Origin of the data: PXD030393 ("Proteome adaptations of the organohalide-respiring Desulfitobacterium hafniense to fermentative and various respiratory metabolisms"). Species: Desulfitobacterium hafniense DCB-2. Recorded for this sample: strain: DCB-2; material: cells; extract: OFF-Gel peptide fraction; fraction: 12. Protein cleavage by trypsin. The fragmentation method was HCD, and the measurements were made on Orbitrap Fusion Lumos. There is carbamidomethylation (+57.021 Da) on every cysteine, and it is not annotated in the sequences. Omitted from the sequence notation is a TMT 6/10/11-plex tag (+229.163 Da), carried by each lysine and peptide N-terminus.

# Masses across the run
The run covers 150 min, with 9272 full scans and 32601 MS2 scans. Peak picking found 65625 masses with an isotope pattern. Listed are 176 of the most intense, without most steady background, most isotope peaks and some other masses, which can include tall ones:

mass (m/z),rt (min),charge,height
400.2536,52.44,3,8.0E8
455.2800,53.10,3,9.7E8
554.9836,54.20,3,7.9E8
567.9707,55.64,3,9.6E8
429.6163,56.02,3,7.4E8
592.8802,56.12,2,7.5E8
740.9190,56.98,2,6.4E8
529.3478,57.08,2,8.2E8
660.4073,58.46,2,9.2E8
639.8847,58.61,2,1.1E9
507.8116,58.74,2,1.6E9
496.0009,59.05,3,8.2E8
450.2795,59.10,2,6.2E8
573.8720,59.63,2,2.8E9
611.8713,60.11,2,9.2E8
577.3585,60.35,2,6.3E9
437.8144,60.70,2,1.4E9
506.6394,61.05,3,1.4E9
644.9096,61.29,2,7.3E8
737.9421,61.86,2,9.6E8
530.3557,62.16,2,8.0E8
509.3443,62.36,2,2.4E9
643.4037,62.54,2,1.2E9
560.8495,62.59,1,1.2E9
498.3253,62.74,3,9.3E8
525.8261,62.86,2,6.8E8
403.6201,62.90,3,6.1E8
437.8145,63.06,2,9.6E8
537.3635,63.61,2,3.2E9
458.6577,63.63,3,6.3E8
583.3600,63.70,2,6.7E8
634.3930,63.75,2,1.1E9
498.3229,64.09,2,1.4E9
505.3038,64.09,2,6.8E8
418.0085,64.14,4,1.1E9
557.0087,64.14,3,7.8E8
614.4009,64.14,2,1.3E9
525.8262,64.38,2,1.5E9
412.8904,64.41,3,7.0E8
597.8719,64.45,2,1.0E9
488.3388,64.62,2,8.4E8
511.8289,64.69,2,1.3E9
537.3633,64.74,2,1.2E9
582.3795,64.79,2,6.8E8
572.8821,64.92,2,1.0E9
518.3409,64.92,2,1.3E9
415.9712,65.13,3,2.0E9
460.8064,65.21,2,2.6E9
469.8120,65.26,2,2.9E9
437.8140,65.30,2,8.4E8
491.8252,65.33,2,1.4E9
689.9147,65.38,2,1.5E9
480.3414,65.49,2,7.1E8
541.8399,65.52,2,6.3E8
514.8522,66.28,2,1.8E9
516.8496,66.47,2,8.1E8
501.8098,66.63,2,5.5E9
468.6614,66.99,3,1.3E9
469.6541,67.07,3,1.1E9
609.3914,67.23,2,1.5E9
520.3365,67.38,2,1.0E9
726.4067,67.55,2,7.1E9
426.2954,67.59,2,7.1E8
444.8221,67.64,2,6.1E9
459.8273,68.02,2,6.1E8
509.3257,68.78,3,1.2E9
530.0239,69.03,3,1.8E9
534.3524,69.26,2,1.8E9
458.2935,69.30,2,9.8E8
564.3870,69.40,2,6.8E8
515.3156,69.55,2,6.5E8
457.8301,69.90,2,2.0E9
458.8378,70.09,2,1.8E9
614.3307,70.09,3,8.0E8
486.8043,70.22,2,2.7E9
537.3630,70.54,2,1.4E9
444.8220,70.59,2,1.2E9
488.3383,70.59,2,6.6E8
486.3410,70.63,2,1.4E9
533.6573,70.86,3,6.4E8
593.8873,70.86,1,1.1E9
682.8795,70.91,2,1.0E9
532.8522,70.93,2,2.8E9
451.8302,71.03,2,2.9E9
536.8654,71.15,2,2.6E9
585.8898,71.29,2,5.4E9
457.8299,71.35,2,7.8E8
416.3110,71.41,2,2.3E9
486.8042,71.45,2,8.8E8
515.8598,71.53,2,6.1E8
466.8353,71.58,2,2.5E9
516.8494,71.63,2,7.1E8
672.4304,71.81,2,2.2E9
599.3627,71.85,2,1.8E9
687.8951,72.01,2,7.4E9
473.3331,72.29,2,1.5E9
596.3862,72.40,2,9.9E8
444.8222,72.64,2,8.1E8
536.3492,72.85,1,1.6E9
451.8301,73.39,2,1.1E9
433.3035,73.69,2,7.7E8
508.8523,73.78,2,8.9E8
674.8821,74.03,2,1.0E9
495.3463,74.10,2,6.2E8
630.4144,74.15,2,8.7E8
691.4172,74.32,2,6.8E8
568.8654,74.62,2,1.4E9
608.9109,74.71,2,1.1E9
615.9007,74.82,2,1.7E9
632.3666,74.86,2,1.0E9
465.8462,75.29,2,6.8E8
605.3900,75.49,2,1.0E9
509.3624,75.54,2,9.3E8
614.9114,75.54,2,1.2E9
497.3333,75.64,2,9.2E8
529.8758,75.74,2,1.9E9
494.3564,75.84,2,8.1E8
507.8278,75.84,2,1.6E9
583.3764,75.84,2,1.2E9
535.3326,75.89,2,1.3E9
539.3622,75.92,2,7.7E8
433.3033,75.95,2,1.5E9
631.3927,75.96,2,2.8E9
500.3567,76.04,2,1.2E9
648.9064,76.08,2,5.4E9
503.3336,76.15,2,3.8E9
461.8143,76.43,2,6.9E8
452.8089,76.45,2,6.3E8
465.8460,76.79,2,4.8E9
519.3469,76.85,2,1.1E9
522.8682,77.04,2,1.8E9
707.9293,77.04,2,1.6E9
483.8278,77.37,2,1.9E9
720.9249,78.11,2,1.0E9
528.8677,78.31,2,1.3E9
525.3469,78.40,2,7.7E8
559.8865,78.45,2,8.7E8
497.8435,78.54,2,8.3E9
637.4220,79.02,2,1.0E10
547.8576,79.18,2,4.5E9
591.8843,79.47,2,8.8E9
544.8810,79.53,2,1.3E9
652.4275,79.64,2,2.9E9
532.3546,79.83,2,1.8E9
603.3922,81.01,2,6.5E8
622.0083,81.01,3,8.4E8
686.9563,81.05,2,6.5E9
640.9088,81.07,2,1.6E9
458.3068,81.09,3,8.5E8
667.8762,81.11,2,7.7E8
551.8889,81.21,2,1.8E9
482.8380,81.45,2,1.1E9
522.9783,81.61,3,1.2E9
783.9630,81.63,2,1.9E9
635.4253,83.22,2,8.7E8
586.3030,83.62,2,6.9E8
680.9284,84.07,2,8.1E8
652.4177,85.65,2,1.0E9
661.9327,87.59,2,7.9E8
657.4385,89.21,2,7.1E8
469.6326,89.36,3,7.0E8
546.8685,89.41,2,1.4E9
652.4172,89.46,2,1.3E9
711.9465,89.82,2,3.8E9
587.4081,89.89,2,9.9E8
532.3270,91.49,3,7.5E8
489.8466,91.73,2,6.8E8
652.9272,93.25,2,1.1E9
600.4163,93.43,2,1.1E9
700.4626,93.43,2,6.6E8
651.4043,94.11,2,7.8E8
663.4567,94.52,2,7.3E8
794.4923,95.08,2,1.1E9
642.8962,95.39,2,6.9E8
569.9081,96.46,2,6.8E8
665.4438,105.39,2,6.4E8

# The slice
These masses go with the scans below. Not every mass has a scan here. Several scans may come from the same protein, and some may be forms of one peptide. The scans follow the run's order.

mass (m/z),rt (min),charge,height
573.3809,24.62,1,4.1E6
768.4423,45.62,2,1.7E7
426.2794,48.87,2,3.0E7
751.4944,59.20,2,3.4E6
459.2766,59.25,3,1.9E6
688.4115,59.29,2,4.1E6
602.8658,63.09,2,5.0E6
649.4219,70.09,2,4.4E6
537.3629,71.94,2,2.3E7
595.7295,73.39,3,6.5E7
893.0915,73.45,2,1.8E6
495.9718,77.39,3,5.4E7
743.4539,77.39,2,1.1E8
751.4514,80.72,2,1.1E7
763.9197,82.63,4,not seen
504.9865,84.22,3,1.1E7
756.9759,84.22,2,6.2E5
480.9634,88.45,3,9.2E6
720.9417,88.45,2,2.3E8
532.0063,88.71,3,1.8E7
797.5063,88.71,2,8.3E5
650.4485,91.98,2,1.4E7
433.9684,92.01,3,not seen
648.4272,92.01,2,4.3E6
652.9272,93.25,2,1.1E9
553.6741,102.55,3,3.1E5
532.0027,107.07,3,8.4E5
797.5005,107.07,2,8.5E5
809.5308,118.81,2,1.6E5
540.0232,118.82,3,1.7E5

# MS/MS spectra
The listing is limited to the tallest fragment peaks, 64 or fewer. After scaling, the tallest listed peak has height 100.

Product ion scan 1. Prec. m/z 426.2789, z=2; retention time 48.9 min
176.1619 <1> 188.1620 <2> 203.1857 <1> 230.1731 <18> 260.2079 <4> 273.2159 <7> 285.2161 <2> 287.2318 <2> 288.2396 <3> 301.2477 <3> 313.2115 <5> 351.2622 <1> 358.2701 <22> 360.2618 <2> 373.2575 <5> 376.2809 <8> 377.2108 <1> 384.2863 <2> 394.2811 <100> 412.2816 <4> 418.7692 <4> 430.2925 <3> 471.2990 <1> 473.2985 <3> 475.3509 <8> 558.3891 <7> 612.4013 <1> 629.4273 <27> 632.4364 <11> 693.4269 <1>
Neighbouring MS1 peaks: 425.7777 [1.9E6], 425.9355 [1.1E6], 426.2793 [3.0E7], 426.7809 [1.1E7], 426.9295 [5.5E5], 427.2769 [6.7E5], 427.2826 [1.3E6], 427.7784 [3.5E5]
What each peak is: no assignments
Potential peptides: no peptide assigned

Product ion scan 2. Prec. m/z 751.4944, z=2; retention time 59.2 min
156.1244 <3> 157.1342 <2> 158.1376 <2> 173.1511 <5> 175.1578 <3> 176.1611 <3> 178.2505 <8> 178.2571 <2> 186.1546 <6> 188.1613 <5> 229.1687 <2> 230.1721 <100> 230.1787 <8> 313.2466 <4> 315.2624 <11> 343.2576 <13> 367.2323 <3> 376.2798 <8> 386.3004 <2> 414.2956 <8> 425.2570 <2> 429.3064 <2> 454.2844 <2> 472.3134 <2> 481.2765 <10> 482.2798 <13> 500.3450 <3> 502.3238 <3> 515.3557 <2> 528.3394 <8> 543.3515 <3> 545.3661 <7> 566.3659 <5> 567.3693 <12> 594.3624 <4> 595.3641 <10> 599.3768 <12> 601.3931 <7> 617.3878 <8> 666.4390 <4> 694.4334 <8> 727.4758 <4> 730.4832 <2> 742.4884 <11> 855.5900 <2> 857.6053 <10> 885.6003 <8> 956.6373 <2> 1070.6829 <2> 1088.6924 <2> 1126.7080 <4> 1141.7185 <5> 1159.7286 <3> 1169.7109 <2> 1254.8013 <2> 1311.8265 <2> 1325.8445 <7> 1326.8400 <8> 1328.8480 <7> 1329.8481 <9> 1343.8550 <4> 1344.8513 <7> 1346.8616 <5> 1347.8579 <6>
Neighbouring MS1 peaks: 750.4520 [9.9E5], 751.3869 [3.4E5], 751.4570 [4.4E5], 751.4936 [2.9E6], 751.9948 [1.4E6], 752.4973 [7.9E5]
What each peak is: no assignments
Potential peptides: unidentified

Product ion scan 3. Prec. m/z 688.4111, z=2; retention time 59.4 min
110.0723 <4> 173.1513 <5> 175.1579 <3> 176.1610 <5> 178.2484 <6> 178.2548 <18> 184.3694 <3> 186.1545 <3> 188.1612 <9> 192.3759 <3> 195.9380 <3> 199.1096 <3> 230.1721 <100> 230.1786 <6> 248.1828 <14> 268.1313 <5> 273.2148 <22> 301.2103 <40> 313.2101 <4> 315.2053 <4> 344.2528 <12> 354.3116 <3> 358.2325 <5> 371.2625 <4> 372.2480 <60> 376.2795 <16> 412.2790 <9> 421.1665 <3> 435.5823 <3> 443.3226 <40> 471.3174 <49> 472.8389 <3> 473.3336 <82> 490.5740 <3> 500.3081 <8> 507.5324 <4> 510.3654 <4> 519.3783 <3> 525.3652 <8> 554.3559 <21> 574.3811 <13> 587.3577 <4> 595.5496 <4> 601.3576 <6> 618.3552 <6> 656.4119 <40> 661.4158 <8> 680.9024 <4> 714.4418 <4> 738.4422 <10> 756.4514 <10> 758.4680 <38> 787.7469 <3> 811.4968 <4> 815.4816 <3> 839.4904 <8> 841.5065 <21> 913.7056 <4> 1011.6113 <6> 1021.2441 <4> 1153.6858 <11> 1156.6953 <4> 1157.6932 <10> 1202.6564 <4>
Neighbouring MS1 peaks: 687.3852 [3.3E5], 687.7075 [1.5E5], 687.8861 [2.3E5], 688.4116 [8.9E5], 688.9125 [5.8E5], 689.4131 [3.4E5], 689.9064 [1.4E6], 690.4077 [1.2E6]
What each peak is: y1 = 376.2795 | y2 = 473.3336 | y3 = 574.3811 | y4 = 661.4158 | y5 = 758.4680 | b1 = 301.2103 | b2 = 372.2480 | b3 = 471.3174 | b4 = 618.3552 | y6-64 = 841.5065 | y8-64 = 1011.6113 | b4-64 = 554.3559 | b6-64 = 738.4422 | b7-64 = 839.4904 | a1 = 273.2148 | a2 = 344.2528 | a3 = 443.3226 | parent-64^2+ = 656.4119 | internal TP = 199.1096 | cleaved tag = 230.1721
Potential peptides:
1. AAVM(+15.99)PSTPK (confidence 99%)

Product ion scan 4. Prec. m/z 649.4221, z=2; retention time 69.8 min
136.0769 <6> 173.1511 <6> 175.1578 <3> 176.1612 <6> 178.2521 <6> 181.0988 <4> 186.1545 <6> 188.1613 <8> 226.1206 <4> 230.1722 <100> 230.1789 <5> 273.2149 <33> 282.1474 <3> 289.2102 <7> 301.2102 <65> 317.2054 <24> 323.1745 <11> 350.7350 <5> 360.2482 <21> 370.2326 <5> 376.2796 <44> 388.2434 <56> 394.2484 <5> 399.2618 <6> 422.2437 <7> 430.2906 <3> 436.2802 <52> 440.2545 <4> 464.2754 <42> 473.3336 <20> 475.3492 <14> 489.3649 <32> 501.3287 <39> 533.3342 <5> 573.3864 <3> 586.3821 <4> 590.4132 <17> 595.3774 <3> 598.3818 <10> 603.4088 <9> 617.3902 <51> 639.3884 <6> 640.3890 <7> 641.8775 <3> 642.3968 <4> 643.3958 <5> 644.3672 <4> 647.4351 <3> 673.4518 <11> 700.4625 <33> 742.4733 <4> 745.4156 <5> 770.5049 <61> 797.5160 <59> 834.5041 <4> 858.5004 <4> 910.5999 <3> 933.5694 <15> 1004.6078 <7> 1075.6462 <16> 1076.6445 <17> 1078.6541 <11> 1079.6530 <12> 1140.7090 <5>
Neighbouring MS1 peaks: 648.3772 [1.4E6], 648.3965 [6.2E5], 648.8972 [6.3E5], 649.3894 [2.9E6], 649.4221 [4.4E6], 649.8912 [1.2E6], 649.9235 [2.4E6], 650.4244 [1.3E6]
What each peak is: y1 = 376.2796 | y2 = 475.3492 | y3 = 603.4088 | y4 = 700.4625 | y4^2+ = 350.7350 | y5 = 797.5160 | y5^2+ = 399.2618 | y6 = 910.5999 | b1 = 317.2054 | b2 = 388.2434 | b3 = 501.3287 | b4 = 598.3818 | y3-17 = 586.3821 | b2-18 = 370.2326 | a1 = 289.2102 | a2 = 360.2482 | a3 = 473.3336 | internal PPQ = 323.1745 | internal PPQV = 422.2437 | cleaved tag = 230.1722
Potential peptides:
1. SALPPQVK (confidence 99%)

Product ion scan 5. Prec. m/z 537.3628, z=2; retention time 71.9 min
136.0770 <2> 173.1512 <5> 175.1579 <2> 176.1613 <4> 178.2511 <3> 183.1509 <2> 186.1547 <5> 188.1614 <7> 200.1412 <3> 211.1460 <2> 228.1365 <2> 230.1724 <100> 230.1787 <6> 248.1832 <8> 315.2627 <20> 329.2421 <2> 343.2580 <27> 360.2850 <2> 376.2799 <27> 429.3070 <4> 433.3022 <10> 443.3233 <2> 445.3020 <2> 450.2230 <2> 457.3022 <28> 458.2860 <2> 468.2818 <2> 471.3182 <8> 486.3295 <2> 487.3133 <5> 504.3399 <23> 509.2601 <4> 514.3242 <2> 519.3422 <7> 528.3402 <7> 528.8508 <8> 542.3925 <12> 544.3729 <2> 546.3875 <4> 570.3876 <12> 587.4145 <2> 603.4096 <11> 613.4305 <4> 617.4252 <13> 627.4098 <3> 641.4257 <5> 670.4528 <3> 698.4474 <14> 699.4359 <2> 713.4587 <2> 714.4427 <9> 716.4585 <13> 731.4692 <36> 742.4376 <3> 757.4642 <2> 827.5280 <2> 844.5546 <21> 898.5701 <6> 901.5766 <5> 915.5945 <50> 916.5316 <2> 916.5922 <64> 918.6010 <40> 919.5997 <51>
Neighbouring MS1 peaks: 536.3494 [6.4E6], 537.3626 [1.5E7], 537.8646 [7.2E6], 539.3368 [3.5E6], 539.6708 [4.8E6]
What each peak is: y1 = 376.2799 | y3 = 504.3399 | y4 = 617.4252 | y6 = 731.4692 | b1 = 343.2580 | b3 = 457.3022 | b4 = 570.3876 | b5 = 627.4098 | b6 = 698.4474 | y3-18 = 486.3295 | y3-17 = 487.3133 | y6-17 = 714.4427 | a1 = 315.2627 | a3 = 429.3070 | a4 = 542.3925 | a6 = 670.4528 | parent-17^2+ = 528.8508 | internal GGI = 228.1365 | cleaved tag = 230.1724
Potential peptides:
1. LGGIGAK (confidence 95%)

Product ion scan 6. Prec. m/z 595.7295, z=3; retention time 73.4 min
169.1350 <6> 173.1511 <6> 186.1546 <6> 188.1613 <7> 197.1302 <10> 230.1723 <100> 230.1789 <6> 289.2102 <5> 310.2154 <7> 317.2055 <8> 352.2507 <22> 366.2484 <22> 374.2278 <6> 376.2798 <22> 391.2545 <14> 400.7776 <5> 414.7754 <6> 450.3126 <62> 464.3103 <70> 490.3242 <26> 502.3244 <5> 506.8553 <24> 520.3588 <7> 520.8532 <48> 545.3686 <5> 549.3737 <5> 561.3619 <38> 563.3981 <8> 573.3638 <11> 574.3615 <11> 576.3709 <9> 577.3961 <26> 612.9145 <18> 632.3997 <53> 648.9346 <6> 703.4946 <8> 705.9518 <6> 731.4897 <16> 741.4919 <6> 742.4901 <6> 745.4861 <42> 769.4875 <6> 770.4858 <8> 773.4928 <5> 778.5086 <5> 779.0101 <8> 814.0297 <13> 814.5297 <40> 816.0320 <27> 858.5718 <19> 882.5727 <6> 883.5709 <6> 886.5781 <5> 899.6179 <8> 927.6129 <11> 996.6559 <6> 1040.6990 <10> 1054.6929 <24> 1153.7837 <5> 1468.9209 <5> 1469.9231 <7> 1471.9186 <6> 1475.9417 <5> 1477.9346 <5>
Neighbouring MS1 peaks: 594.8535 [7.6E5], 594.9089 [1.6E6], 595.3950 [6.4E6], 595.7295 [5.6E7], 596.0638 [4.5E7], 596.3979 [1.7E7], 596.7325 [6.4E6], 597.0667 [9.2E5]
What each peak is: y1 = 376.2798 | y2 = 490.3242 | y3 = 561.3619 | y4 = 632.3997 | y5 = 745.4861 | y6 = 858.5718 | y8 = 1054.6929 | b1 = 317.2055 | b2 = 374.2278 | b3 = 731.4897 | b3^2+ = 366.2484 | b4^2+ = 414.7754 | b5 = 927.6129 | b5^2+ = 464.3103 | b6 = 1040.6990 | b6^2+ = 520.8532 | b7 = 1153.7837 | b7^2+ = 577.3961 | b8^2+ = 612.9145 | a1 = 289.2102 | a3 = 703.4946 | a5 = 899.6179 | internal PV-28 = 169.1350 | internal PV = 197.1302 | internal PVI = 310.2154 | cleaved tag = 230.1723
Potential peptides:
1. SGKPVILAANK (confidence 99%)

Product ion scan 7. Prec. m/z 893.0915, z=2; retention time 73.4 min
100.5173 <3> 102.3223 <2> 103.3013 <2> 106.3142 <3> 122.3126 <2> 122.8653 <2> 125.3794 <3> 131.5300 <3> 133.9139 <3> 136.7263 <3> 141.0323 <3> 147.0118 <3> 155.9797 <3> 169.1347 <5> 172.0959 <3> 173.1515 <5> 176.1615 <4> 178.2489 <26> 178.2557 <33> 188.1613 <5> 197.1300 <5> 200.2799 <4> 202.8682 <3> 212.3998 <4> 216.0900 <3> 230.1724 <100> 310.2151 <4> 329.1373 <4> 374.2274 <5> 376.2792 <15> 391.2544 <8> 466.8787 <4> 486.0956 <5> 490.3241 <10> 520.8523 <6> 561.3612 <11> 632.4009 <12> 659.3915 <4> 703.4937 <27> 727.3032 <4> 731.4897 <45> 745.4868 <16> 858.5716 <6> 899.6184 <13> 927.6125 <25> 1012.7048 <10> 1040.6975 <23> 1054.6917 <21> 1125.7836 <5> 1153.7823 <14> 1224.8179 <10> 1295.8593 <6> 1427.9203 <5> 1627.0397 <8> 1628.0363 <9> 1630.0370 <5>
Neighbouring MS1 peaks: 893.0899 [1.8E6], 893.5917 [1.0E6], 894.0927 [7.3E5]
Same neutral mass as scan 6, at another charge and at about the same time. Recurring here: that scan's b7, y1, y2, y3, y4, y5, y6 and y8.
What each peak is: y1 = 376.2792 | y2 = 490.3241 | y3 = 561.3612 | y4 = 632.4009 | y5 = 745.4868 | y6 = 858.5716 | y8 = 1054.6917 | b2 = 374.2274 | b3 = 731.4897 | b5 = 927.6125 | b6 = 1040.6975 | b6^2+ = 520.8523 | b7 = 1153.7823 | b8 = 1224.8179 | b9 = 1295.8593 | a3 = 703.4937 | a5 = 899.6184 | a6 = 1012.7048 | a7 = 1125.7836 | internal PV-28 = 169.1347 | internal PV = 197.1300 | internal PVI = 310.2151 | cleaved tag = 230.1724
Potential peptides:
1. SGKPVILAANK (confidence 99%)

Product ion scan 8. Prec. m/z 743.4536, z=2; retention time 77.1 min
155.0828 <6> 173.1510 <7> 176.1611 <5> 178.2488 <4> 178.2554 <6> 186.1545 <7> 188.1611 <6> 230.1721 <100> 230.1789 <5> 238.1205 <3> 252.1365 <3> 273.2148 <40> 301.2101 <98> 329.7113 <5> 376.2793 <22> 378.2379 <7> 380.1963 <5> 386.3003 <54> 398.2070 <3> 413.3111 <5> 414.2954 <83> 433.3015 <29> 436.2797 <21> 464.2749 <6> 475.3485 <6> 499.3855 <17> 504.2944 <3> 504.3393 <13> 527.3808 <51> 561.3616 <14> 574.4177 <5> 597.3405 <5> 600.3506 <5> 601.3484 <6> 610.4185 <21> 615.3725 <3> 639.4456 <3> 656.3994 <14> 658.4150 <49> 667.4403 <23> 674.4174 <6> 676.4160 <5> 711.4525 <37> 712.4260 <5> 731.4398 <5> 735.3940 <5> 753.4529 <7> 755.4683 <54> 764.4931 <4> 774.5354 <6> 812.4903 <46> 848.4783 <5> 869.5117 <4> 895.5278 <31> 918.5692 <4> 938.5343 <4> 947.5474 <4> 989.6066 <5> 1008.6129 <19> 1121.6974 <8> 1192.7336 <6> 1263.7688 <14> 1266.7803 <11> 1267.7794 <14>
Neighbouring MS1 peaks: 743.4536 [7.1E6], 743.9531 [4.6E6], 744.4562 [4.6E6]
What each peak is: y1 = 376.2793 | y2 = 433.3015 | y3 = 504.3393 | y4 = 561.3616 | y5 = 658.4150 | y5^2+ = 329.7113 | y6 = 755.4683 | y6^2+ = 378.2379 | y7 = 812.4903 | b1 = 301.2101 | b2 = 414.2954 | b3 = 527.3808 | b4 = 674.4174 | b5 = 731.4398 | y8-64 = 895.5278 | y9-64 = 1008.6129 | y10-64 = 1121.6974 | b4-64 = 610.4185 | b5-64 = 667.4403 | b6-64 = 764.4931 | b8-64 = 918.5692 | b9-64 = 989.6066 | a1 = 273.2148 | a2 = 386.3003 | a3 = 499.3855 | parent-64^2+ = 711.4525 | internal GP = 155.0828 | internal GPP = 252.1365 | internal PPGAG = 380.1963 | cleaved tag = 230.1721
Potential peptides:
1. AILM(+15.99)GPPGAGK (confidence 99%)

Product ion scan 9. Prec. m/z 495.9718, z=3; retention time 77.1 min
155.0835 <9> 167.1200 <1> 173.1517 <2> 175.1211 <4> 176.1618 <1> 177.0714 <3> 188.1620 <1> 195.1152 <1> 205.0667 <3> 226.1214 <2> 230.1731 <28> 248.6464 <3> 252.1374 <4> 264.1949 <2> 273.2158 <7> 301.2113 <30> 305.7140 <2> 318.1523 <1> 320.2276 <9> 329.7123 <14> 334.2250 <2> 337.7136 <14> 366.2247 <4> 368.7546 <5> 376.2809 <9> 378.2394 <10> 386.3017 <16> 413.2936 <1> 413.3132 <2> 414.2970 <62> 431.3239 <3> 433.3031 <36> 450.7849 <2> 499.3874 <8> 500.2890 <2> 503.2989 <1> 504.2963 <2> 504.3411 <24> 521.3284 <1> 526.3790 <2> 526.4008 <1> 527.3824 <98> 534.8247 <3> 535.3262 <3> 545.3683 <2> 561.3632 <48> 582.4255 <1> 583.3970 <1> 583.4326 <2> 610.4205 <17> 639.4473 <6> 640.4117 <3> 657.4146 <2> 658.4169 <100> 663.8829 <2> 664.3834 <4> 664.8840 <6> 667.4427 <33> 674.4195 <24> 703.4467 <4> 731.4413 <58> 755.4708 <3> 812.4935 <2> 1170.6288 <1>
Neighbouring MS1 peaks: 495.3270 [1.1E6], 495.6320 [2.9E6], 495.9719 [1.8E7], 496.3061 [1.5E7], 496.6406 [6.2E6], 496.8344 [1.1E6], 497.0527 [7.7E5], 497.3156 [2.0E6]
The same neutral mass as scan 8, at another charge and at about the same time. The peaks in common include that scan's y2, y3, y4, y5, y5^2+, y6, y6^2+ and y7.
What each peak is: y1 = 376.2809 | y2 = 433.3031 | y3 = 504.3411 | y4 = 561.3632 | y5 = 658.4169 | y5^2+ = 329.7123 | y6 = 755.4708 | y6^2+ = 378.2394 | y7 = 812.4935 | b1 = 301.2113 | b2 = 414.2970 | b3 = 527.3824 | b4 = 674.4195 | b5 = 731.4413 | b4-64 = 610.4205 | b5-64 = 667.4427 | a1 = 273.2158 | a2 = 386.3017 | a3 = 499.3874 | a5 = 703.4467 | internal GP = 155.0835 | internal PP-28 = 167.1200 | internal M(+15.99)G-28 = 177.0714 | internal PP = 195.1152 | internal M(+15.99)G = 205.0667 | internal PGA = 226.1214 | internal GPP = 252.1374 | internal LM(+15.99)G = 318.1523 | cleaved tag = 230.1731
Potential peptides:
1. AILM(+15.99)GPPGAGK (confidence 99%)

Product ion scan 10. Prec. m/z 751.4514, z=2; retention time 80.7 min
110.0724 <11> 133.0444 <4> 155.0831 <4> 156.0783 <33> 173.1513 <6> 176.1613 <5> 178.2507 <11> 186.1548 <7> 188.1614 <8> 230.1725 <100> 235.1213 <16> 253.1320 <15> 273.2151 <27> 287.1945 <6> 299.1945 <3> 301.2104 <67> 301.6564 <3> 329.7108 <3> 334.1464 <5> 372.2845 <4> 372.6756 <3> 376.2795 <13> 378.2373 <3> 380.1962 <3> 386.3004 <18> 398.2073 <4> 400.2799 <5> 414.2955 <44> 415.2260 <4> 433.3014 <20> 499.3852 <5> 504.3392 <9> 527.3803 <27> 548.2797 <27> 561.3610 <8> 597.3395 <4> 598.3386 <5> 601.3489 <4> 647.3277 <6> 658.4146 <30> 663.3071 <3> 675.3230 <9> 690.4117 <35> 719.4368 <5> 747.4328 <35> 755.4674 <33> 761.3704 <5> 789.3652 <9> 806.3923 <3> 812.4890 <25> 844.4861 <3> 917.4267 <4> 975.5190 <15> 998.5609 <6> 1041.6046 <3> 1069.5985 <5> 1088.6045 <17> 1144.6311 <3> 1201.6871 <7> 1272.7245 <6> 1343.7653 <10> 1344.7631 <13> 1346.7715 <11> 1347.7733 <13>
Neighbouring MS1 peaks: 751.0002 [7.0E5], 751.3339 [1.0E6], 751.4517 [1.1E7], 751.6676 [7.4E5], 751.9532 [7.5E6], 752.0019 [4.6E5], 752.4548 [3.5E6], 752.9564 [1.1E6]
Compared with scan 9, this peptide measures about 15.99 Da heavier. Shared peaks include scan 9's y2, y3, y4, y5, y5^2+, y6, y6^2+ and y7. Moved by the same mass: that scan's b4 to 690.4117, b5 to 747.4328.
What each peak is: y1 = 376.2795 | y2 = 433.3014 | y3 = 504.3392 | y4 = 561.3610 | y5 = 658.4146 | y5^2+ = 329.7108 | y6 = 755.4674 | y6^2+ = 378.2373 | y7 = 812.4890 | y8 = 975.5190 | y9 = 1088.6045 | y10 = 1201.6871 | y10^2+ = 601.3489 | b1 = 301.2104 | b2 = 414.2955 | b3 = 527.3803 | b4 = 690.4117 | b5 = 747.4328 | b6 = 844.4861 | b8 = 998.5609 | b9 = 1069.5985 | a1 = 273.2151 | a2 = 386.3004 | a3 = 499.3852 | a5 = 719.4368 | a9 = 1041.6046 | internal GP = 155.0831 | internal LM(+31.99)G = 334.1464 | internal PPGAG = 380.1962 | cleaved tag = 230.1725
Potential peptides:
1. AILM(+31.99)GPPGAGK (confidence 90%)

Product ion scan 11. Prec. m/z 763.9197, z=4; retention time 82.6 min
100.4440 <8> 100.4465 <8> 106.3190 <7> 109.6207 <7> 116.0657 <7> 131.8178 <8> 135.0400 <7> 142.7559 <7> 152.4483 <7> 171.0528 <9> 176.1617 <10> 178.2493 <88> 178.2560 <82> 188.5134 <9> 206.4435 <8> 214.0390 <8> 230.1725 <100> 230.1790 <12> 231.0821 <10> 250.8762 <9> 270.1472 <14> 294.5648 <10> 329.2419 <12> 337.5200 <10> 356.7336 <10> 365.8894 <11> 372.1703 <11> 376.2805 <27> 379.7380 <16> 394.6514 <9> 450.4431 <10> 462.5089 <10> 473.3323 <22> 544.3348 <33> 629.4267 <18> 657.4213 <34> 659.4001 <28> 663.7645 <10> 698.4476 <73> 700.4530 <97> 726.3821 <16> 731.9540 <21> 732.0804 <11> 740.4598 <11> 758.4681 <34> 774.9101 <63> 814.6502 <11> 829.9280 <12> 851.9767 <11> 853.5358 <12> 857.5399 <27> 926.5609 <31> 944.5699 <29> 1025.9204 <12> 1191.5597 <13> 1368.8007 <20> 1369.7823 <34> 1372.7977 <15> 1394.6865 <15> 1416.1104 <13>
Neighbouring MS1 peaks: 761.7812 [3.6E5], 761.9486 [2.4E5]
What each peak is: y1 = 376.2805 | y4 = 659.4001 | y11^2+ = 726.3821 | y12^2+ = 774.9101 | b1 = 329.2419 | b3 = 544.3348 | b4 = 657.4213 | b5 = 758.4681 | b6 = 857.5399 | b7 = 944.5699 | y13-18^2+ = 829.9280 | b5-18 = 740.4598 | b7-18 = 926.5609 | a4 = 629.4267 | cleaved tag = 230.1725
Potential peptides:
1. VTNLTVSIM(+15.99)TAQPNGSTYNRPGEK (confidence 90%)

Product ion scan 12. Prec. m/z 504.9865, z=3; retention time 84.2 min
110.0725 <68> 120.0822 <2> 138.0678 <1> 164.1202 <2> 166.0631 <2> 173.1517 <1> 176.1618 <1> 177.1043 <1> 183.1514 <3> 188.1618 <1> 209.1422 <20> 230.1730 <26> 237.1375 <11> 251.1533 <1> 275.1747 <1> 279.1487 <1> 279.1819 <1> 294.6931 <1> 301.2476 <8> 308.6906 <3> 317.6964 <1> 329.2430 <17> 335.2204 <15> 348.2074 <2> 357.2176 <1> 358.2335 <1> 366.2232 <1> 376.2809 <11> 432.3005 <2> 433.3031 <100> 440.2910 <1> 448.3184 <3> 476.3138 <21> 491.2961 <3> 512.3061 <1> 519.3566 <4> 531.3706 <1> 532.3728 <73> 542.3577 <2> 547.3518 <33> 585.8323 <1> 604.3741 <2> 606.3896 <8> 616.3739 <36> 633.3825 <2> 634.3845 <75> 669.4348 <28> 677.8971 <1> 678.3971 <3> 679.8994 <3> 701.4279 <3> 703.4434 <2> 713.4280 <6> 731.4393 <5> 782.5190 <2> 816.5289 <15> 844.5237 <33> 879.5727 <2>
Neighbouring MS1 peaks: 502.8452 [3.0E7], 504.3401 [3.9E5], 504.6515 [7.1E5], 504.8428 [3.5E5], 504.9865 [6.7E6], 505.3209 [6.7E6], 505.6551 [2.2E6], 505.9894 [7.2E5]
What each peak is: y1 = 376.2809 | y2 = 433.3031 | y3 = 532.3728 | y4 = 669.4348 | y4^2+ = 335.2204 | y5 = 782.5190 | y6 = 879.5727 | y6^2+ = 440.2910 | b1 = 329.2430 | b2 = 476.3138 | b3 = 547.3518 | b4 = 634.3845 | b5 = 731.4393 | b6 = 844.5237 | b7^2+ = 491.2961 | b4-18 = 616.3739 | b5-18 = 713.4280 | a1 = 301.2476 | a2 = 448.3184 | a3 = 519.3566 | a4 = 606.3896 | a5 = 703.4434 | a6 = 816.5289 | internal HV-28 = 209.1422 | internal HV = 237.1375 | internal IH = 251.1533 | internal PIH = 348.2074 | imm H = 110.0725 | imm F = 120.0822 | cleaved tag = 230.1730
Potential peptides:
1. VFASPIHVGK (confidence 99%)

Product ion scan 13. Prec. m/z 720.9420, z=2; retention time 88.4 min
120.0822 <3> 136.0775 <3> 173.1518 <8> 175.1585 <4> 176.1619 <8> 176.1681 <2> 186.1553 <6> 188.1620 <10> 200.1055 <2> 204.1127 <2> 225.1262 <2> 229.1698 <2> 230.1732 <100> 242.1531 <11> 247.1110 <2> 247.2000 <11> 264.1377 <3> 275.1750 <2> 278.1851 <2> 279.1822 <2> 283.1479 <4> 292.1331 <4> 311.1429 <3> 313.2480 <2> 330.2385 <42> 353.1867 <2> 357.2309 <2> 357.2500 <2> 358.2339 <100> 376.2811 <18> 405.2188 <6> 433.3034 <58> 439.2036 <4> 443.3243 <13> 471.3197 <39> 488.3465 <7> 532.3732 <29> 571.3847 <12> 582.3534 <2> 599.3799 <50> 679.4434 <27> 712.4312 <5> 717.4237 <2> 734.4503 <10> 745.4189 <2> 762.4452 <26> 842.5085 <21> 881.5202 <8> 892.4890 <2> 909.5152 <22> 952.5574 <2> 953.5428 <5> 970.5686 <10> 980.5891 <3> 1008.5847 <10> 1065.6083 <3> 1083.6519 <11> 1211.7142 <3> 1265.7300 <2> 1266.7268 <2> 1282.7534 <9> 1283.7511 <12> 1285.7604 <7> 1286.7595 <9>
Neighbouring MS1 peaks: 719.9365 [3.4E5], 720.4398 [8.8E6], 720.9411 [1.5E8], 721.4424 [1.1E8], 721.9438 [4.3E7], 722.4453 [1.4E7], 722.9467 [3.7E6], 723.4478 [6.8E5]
What each peak is: y1 = 376.2811 | y2 = 433.3034 | y3 = 532.3732 | y4 = 679.4434 | y5 = 842.5085 | y6 = 970.5686 | y7 = 1083.6519 | b1 = 358.2339 | b2 = 471.3197 | b3 = 599.3799 | b4 = 762.4452 | b5 = 909.5152 | b6 = 1008.5847 | b7 = 1065.6083 | y6-17 = 953.5428 | b3-17 = 582.3534 | b4-17 = 745.4189 | b5-17 = 892.4890 | a1 = 330.2385 | a2 = 443.3243 | a3 = 571.3847 | a4 = 734.4503 | a5 = 881.5202 | a6 = 980.5891 | parent-17^2+ = 712.4312 | internal LQ = 242.1531 | internal QY-28 = 264.1377 | internal YF-28 = 283.1479 | internal QY = 292.1331 | internal YF = 311.1429 | internal LQY = 405.2188 | internal QYF = 439.2036 | imm F = 120.0822 | imm Y = 136.0775 | cleaved tag = 230.1732
Potential peptides:
1. QLQYFVGK (confidence 99%)

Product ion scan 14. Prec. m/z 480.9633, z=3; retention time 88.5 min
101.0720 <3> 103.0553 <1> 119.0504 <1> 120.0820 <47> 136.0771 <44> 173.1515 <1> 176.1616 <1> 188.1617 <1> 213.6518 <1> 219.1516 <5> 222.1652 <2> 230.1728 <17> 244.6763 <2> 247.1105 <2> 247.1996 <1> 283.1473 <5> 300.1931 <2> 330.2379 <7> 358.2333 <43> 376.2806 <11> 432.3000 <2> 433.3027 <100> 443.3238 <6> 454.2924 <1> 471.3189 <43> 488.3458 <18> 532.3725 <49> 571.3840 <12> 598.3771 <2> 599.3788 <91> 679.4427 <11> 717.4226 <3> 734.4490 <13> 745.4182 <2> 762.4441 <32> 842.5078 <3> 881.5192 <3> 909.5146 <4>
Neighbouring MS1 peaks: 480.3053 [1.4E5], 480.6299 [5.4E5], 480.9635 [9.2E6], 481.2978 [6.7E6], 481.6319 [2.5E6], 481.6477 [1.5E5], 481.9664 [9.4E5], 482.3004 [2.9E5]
The same neutral mass as scan 13, at another charge and at about the same time. Shared peaks include scan 13's b3, b4, b5, y1, y2, y3, y4 and y5.
What each peak is: y1 = 376.2806 | y2 = 433.3027 | y3 = 532.3725 | y4 = 679.4427 | y5 = 842.5078 | b1 = 358.2333 | b2 = 471.3189 | b3 = 599.3788 | b4 = 762.4441 | b5 = 909.5146 | b2-17 = 454.2924 | b4-17 = 745.4182 | a1 = 330.2379 | a2 = 443.3238 | a3 = 571.3840 | a4 = 734.4490 | a5 = 881.5192 | imm Q = 101.0720 | imm F = 120.0820 | imm Y = 136.0771 | cleaved tag = 230.1728
Potential peptides:
1. QLQYFVGK (confidence 99%)

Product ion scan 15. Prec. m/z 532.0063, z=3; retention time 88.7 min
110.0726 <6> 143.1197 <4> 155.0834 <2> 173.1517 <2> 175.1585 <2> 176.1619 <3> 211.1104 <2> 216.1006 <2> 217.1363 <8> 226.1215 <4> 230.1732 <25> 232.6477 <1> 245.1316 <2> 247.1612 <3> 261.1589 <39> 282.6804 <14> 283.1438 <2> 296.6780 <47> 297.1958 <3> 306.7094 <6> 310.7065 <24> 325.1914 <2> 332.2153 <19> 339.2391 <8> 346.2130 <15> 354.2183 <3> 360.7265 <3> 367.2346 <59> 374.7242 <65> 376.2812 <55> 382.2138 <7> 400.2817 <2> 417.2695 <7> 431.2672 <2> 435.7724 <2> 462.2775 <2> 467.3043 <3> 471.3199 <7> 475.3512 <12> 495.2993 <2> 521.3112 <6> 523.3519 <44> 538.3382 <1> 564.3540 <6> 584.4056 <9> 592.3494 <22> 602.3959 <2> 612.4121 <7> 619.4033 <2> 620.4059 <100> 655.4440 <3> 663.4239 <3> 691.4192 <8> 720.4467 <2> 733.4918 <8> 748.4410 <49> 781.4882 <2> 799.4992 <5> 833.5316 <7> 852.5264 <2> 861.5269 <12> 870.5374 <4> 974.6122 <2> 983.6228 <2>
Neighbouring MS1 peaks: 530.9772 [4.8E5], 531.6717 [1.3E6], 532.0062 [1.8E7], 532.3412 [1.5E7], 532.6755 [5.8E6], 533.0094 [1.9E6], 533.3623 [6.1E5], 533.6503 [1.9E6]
What each peak is: y1 = 376.2812 | y2 = 523.3519 | y3 = 620.4059 | y3^2+ = 310.7065 | y4 = 733.4918 | b1 = 367.2346 | b2^2+ = 232.6477 | b3 = 521.3112 | b3^2+ = 261.1589 | b4 = 592.3494 | b4^2+ = 296.6780 | b5 = 691.4192 | b5^2+ = 346.2130 | b6 = 748.4410 | b6^2+ = 374.7242 | b7 = 861.5269 | b7^2+ = 431.2672 | b8 = 974.6122 | y3-18 = 602.3959 | a1 = 339.2391 | a4 = 564.3540 | a5 = 663.4239 | a6 = 720.4467 | a7 = 833.5316 | internal PG = 155.0834 | internal PF-28 = 217.1363 | internal PGA = 226.1215 | internal PF = 245.1316 | internal PGAV = 325.1914 | internal PGAVG = 382.2138 | internal PGAVGI = 495.2993 | imm H = 110.0726 | cleaved tag = 230.1732
Potential peptides:
1. HPGAVGILPFK (confidence 99%)

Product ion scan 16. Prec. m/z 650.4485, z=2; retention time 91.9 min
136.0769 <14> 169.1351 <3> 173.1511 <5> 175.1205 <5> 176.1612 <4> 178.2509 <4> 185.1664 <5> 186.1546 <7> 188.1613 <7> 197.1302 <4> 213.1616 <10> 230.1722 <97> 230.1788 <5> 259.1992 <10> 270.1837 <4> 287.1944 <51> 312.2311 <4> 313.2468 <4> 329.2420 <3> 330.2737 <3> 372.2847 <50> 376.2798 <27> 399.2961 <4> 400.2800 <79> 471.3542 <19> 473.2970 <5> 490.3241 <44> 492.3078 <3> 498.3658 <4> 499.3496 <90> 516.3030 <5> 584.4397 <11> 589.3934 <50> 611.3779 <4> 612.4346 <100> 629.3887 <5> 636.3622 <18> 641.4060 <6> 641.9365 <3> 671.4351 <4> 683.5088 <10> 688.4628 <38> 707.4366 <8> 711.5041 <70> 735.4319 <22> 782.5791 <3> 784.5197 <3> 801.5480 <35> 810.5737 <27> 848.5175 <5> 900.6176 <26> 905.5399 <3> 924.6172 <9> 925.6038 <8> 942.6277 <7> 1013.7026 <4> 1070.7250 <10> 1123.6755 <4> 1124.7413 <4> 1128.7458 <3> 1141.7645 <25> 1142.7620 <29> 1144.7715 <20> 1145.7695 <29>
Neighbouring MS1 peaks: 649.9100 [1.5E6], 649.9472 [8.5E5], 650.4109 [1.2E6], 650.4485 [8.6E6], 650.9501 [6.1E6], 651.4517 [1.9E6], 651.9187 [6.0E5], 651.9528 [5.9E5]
What each peak is: y1 = 376.2798 | y2 = 490.3241 | y3 = 589.3934 | y4 = 688.4628 | y5 = 801.5480 | y6 = 900.6176 | y7 = 1013.7026 | b1 = 287.1944 | b2 = 400.2800 | b3 = 499.3496 | b4 = 612.4346 | b5 = 711.5041 | b6 = 810.5737 | b7 = 924.6172 | y2-17 = 473.2970 | y4-17 = 671.4351 | y5-17 = 784.5197 | a1 = 259.1992 | a2 = 372.2847 | a3 = 471.3542 | a4 = 584.4397 | a5 = 683.5088 | a6 = 782.5791 | parent-17^2+ = 641.9365 | internal IV-28 = 185.1664 | internal IV = 213.1616 | internal VLV = 312.2311 | cleaved tag = 230.1722
Potential peptides:
1. GIVLVVNK (confidence 99%)

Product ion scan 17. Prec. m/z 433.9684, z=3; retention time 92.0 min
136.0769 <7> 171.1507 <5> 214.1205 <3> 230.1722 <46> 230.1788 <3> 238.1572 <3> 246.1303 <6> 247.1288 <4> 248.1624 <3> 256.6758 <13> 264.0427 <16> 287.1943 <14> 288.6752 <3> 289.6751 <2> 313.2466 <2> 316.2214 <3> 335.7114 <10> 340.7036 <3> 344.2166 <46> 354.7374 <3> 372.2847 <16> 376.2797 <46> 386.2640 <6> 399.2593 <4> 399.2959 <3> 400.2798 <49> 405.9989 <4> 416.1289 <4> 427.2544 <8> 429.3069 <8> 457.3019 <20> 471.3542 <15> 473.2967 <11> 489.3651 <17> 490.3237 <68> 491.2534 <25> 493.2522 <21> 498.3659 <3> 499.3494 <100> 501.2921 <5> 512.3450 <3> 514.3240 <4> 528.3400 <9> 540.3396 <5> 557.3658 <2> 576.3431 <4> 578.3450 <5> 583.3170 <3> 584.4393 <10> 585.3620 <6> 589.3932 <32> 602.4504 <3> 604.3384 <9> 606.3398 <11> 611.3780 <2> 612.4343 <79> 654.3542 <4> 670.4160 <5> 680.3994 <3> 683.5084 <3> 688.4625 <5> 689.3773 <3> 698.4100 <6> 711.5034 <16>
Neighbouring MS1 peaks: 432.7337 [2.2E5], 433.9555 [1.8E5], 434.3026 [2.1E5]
Same neutral mass as scan 16, in a different charge state and at about the same time. Recurring here: scan 16's b2, b3, b4, b5, y1, y2, y3 and y4.
What each peak is: y1 = 376.2797 | y2 = 490.3237 | y3 = 589.3932 | y4 = 688.4625 | b1 = 287.1943 | b2 = 400.2798 | b3 = 499.3494 | b4 = 612.4343 | b5 = 711.5034 | y2-17 = 473.2967 | a2 = 372.2847 | a3 = 471.3542 | a4 = 584.4393 | a5 = 683.5084 | internal VN = 214.1205 | cleaved tag = 230.1722
Potential peptides:
1. GIVLVVNK (confidence 99%)

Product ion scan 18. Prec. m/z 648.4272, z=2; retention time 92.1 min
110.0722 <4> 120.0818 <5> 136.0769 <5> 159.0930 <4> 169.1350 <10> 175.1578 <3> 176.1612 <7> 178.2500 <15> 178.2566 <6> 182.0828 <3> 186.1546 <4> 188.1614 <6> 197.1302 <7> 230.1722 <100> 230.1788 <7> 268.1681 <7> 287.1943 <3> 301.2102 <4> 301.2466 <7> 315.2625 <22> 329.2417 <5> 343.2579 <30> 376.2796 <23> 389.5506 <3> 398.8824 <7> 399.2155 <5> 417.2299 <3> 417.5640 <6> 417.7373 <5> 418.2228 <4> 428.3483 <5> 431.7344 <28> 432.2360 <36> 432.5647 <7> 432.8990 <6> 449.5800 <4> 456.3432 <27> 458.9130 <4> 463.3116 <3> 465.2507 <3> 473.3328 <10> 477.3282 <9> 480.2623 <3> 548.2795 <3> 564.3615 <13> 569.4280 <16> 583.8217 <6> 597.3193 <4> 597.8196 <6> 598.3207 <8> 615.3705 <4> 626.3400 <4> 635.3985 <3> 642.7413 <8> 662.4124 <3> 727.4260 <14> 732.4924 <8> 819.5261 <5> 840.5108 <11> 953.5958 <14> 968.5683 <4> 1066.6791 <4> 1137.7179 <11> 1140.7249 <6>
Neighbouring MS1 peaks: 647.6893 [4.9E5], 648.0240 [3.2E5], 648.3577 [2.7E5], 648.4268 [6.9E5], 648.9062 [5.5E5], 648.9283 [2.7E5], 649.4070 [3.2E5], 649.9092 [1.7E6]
What each peak is: y1 = 376.2796 | y2 = 477.3282 | y3 = 564.3615 | y4 = 727.4260 | y5 = 840.5108 | y6 = 953.5958 | b1 = 343.2579 | b2 = 456.3432 | b3 = 569.4280 | b4 = 732.4924 | b5 = 819.5261 | a1 = 315.2625 | a2 = 428.3483 | imm Y = 136.0769 | cleaved tag = 230.1722
Potential peptides:
1. ILLYSTK (confidence 99%)

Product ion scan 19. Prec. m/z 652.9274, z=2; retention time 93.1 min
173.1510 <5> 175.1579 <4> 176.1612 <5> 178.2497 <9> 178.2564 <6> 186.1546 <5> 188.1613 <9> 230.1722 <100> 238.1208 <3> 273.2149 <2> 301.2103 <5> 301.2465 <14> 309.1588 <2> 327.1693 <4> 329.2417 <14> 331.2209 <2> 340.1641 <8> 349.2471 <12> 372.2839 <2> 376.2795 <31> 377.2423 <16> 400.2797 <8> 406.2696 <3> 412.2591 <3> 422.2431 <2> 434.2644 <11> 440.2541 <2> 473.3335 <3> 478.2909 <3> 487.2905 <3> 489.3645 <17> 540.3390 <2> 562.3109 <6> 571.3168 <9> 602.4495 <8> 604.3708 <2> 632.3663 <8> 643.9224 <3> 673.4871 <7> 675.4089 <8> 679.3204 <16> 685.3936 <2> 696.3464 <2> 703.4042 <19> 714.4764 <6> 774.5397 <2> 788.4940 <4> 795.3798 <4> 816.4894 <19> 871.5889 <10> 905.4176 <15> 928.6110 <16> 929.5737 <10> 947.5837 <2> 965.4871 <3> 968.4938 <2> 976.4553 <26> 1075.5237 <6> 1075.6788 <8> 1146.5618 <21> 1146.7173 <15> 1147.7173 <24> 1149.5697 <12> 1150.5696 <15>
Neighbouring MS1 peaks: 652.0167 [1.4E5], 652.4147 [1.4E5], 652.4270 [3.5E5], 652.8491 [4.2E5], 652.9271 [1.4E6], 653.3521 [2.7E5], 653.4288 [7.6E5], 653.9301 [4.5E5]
What each peak is: y1 = 376.2795 | y2 = 489.3645 | y3 = 602.4495 | y4 = 673.4871 | y5 = 774.5397 | y6 = 871.5889 | y7 = 928.6110 | b1 = 377.2423 | b2 = 434.2644 | b4 = 632.3663 | b5 = 703.4042 | b6 = 816.4894 | b7 = 929.5737 | b5-18 = 685.3936 | a1 = 349.2471 | a2 = 406.2696 | a4 = 604.3708 | a5 = 675.4089 | a6 = 788.4940 | parent-18^2+ = 643.9224 | internal GPTA = 327.1693 | cleaved tag = 230.1722
Potential peptides:
1. FGPTAIIK (confidence 99%)

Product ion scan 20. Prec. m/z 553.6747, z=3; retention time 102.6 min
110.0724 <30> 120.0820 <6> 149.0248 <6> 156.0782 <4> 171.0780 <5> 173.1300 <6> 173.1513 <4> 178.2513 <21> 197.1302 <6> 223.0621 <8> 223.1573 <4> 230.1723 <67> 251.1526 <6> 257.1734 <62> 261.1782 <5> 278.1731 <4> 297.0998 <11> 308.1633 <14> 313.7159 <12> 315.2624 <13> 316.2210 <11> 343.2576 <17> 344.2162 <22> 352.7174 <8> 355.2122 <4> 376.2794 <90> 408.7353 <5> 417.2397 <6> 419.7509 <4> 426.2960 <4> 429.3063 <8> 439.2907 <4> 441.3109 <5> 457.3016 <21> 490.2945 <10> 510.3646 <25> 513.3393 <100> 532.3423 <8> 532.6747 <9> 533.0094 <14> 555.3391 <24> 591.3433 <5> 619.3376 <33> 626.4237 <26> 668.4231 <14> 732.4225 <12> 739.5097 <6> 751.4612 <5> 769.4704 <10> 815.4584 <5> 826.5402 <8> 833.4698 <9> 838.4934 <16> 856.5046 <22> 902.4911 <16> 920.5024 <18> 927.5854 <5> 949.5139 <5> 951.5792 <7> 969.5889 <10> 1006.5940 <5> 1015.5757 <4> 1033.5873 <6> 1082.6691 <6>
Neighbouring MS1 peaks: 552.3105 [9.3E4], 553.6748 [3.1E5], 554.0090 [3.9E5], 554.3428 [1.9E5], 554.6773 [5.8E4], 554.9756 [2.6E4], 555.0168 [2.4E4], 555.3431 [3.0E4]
What each peak is: y1 = 376.2794 | y2 = 513.3393 | y2^2+ = 257.1734 | y3 = 626.4237 | y3^2+ = 313.7159 | y4 = 739.5097 | y5 = 826.5402 | y6 = 927.5854 | b1 = 343.2576 | b2 = 490.2945 | b3 = 619.3376 | b4 = 732.4225 | b5 = 833.4698 | b6 = 920.5024 | b7 = 1033.5873 | b2-64 = 426.2960 | b3-64 = 555.3391 | b4-64 = 668.4231 | b5-64 = 769.4704 | b5-18 = 815.4584 | b6-64 = 856.5046 | b6-18 = 902.4911 | b7-64 = 969.5889 | b7-18 = 1015.5757 | b8-64 = 1082.6691 | a1 = 315.2624 | a3 = 591.3433 | parent-64^3+ = 532.3423 | internal LH-28 = 223.1573 | internal LH = 251.1526 | imm H = 110.0724 | cleaved tag = 230.1723 | parent-64^3+ iso1 = 532.6747 | parent-64^3+ iso2 = 533.0094
Potential peptides:
1. LM(+15.99)EITSLLHK (confidence 99%)

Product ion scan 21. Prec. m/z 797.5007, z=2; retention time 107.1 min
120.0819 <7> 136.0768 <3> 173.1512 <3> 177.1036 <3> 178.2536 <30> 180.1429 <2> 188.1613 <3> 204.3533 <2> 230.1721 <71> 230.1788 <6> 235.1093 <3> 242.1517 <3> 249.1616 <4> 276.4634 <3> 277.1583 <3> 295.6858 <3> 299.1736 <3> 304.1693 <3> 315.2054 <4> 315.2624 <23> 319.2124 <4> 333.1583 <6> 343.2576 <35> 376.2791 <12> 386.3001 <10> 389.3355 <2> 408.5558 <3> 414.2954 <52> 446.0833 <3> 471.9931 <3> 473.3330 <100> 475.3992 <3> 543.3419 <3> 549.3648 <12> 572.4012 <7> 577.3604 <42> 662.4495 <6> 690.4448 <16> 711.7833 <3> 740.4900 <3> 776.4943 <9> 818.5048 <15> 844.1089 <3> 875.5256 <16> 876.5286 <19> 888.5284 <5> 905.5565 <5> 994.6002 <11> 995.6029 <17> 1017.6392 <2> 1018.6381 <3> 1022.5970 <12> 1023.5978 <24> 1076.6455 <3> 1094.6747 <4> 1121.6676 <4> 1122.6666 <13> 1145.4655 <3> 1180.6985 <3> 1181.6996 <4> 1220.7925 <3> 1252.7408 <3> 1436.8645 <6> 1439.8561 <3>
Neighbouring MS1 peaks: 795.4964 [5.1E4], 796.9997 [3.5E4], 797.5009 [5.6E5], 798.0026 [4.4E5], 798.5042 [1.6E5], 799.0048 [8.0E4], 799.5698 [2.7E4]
What each peak is: y1 = 376.2791 | y2 = 473.3330 | y3 = 572.4012 | y5 = 776.4943 | y7 = 1017.6392 | y8 = 1180.6985 | b1 = 343.2576 | b2 = 414.2954 | b3 = 577.3604 | b4 = 690.4448 | b5 = 818.5048 | b6 = 875.5256 | b7 = 1022.5970 | b8 = 1121.6676 | a1 = 315.2624 | a2 = 386.3001 | a3 = 549.3648 | a4 = 662.4495 | a7 = 994.6002 | internal AY = 235.1093 | internal IQ = 242.1517 | internal YI-28 = 249.1616 | internal YI = 277.1583 | internal IQG = 299.1736 | internal GFV = 304.1693 | internal QGF = 333.1583 | imm F = 120.0819 | imm Y = 136.0768 | cleaved tag = 230.1721
Potential peptides:
1. LAYIQGFVPK (confidence 99%)

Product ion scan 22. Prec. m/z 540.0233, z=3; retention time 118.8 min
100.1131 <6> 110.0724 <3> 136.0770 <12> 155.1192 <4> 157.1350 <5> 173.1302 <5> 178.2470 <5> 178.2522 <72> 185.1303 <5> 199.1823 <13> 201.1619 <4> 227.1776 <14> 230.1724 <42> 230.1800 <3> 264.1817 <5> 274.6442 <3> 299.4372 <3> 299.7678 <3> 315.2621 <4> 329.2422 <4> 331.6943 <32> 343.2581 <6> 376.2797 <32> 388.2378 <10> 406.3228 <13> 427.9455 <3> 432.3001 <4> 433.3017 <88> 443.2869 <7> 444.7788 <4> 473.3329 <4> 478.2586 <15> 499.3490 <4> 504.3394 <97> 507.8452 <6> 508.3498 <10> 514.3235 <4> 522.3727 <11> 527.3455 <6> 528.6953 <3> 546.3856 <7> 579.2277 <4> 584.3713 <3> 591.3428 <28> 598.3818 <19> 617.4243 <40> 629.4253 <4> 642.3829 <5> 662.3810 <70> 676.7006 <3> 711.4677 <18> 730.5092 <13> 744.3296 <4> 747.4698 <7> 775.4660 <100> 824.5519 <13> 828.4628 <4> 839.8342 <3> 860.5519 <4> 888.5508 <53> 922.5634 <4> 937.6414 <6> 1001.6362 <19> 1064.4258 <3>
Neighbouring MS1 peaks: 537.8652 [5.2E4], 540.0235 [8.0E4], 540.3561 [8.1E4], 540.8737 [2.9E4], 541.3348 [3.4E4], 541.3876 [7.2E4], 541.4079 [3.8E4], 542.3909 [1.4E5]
What each peak is: y1 = 376.2797 | y2 = 433.3017 | y3 = 504.3394 | y4 = 617.4243 | y5 = 730.5092 | b2 = 478.2586 | b3 = 591.3428 | b4 = 662.3810 | b5 = 775.4660 | b6 = 888.5508 | b7 = 1001.6362 | b3-64 = 527.3455 | b4-64 = 598.3818 | b5-64 = 711.4677 | b6-64 = 824.5519 | b7-64 = 937.6414 | a5 = 747.4698 | a6 = 860.5519 | internal LA-28 = 157.1350 | internal LA = 185.1303 | internal II-28 = 199.1823 | internal II = 227.1776 | cleaved tag = 230.1724
Potential peptides:
1. TM(+15.99)LAIILLAGK (confidence 99%)

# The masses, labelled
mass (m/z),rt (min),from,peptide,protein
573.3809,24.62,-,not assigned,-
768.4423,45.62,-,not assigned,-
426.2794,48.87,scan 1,not assigned,-
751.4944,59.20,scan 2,not assigned,-
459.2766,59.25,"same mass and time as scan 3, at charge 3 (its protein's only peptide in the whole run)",AAVM(+15.99)PSTPK,B3/4 domain protein (B8FSM8) (rests on one peptide)
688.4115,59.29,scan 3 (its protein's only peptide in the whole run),AAVM(+15.99)PSTPK,B3/4 domain protein (B8FSM8) (rests on one peptide)
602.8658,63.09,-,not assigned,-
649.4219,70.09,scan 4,SALPPQVK,larC
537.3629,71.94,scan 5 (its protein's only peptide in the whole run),LGGIGAK,pfkA (rests on one peptide)
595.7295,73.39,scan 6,SGKPVILAANK,der
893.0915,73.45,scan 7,SGKPVILAANK,der
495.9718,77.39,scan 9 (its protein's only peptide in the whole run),AILM(+15.99)GPPGAGK,adk (rests on one peptide)
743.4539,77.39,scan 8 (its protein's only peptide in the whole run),AILM(+15.99)GPPGAGK,adk (rests on one peptide)
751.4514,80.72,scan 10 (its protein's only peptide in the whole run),AILM(+31.99)GPPGAGK,adk (rests on one peptide)
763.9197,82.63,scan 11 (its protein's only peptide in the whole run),VTNLTVSIM(+15.99)TAQPNGSTYNRPGEK,FlgN family protein (B8FTW1) (rests on one peptide)
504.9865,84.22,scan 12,VFASPIHVGK,larC
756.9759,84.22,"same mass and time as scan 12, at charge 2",VFASPIHVGK,larC
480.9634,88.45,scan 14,QLQYFVGK,PRC-barrel domain-containing protein (B8G023)
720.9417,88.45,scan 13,QLQYFVGK,PRC-barrel domain-containing protein (B8G023)
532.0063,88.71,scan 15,HPGAVGILPFK,NUDIX hydrolase (B8FQ21)
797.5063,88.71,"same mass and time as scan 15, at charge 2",HPGAVGILPFK,NUDIX hydrolase (B8FQ21)
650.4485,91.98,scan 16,GIVLVVNK,der
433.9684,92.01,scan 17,GIVLVVNK,der
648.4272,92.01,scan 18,ILLYSTK,larC
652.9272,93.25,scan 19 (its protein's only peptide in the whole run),FGPTAIIK,cutC (rests on one peptide)
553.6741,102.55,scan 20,LM(+15.99)EITSLLHK,PRC-barrel domain-containing protein (B8G023)
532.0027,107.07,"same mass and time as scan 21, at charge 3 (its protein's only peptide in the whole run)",LAYIQGFVPK,DNA alkylation repair protein (B8FSJ8) (rests on one peptide)
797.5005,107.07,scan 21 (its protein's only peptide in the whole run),LAYIQGFVPK,DNA alkylation repair protein (B8FSJ8) (rests on one peptide)
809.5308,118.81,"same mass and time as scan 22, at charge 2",TM(+15.99)LAIILLAGK,NUDIX hydrolase (B8FQ21)
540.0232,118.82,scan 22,TM(+15.99)LAIILLAGK,NUDIX hydrolase (B8FQ21)

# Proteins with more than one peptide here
- Scans 4, 12 and 18: 3 peptides of Pyridinium-3,5-bisthiocarboxylic acid mononucleotide nickel insertion protein (larC, B8G2K7). These scans cover residues 83-90, 144-153 and 392-398 of its 402 residues.
- Scans 6, 7, 16 and 17: 2 peptides of GTPase Der (der, B8G2P9). These scans cover residues 112-122 and 289-296 of its 441 residues.
- Scans 13, 14 and 20: 2 peptides of PRC-barrel domain-containing protein (Dhaf_3061, B8G023). These scans cover residues 217-224 and 258-267 of its 268 residues.
- Scans 15 and 22: 2 peptides of NUDIX hydrolase (Dhaf_3464, B8FQ21). These scans cover residues 56-66 and 178-188 of its 190 residues.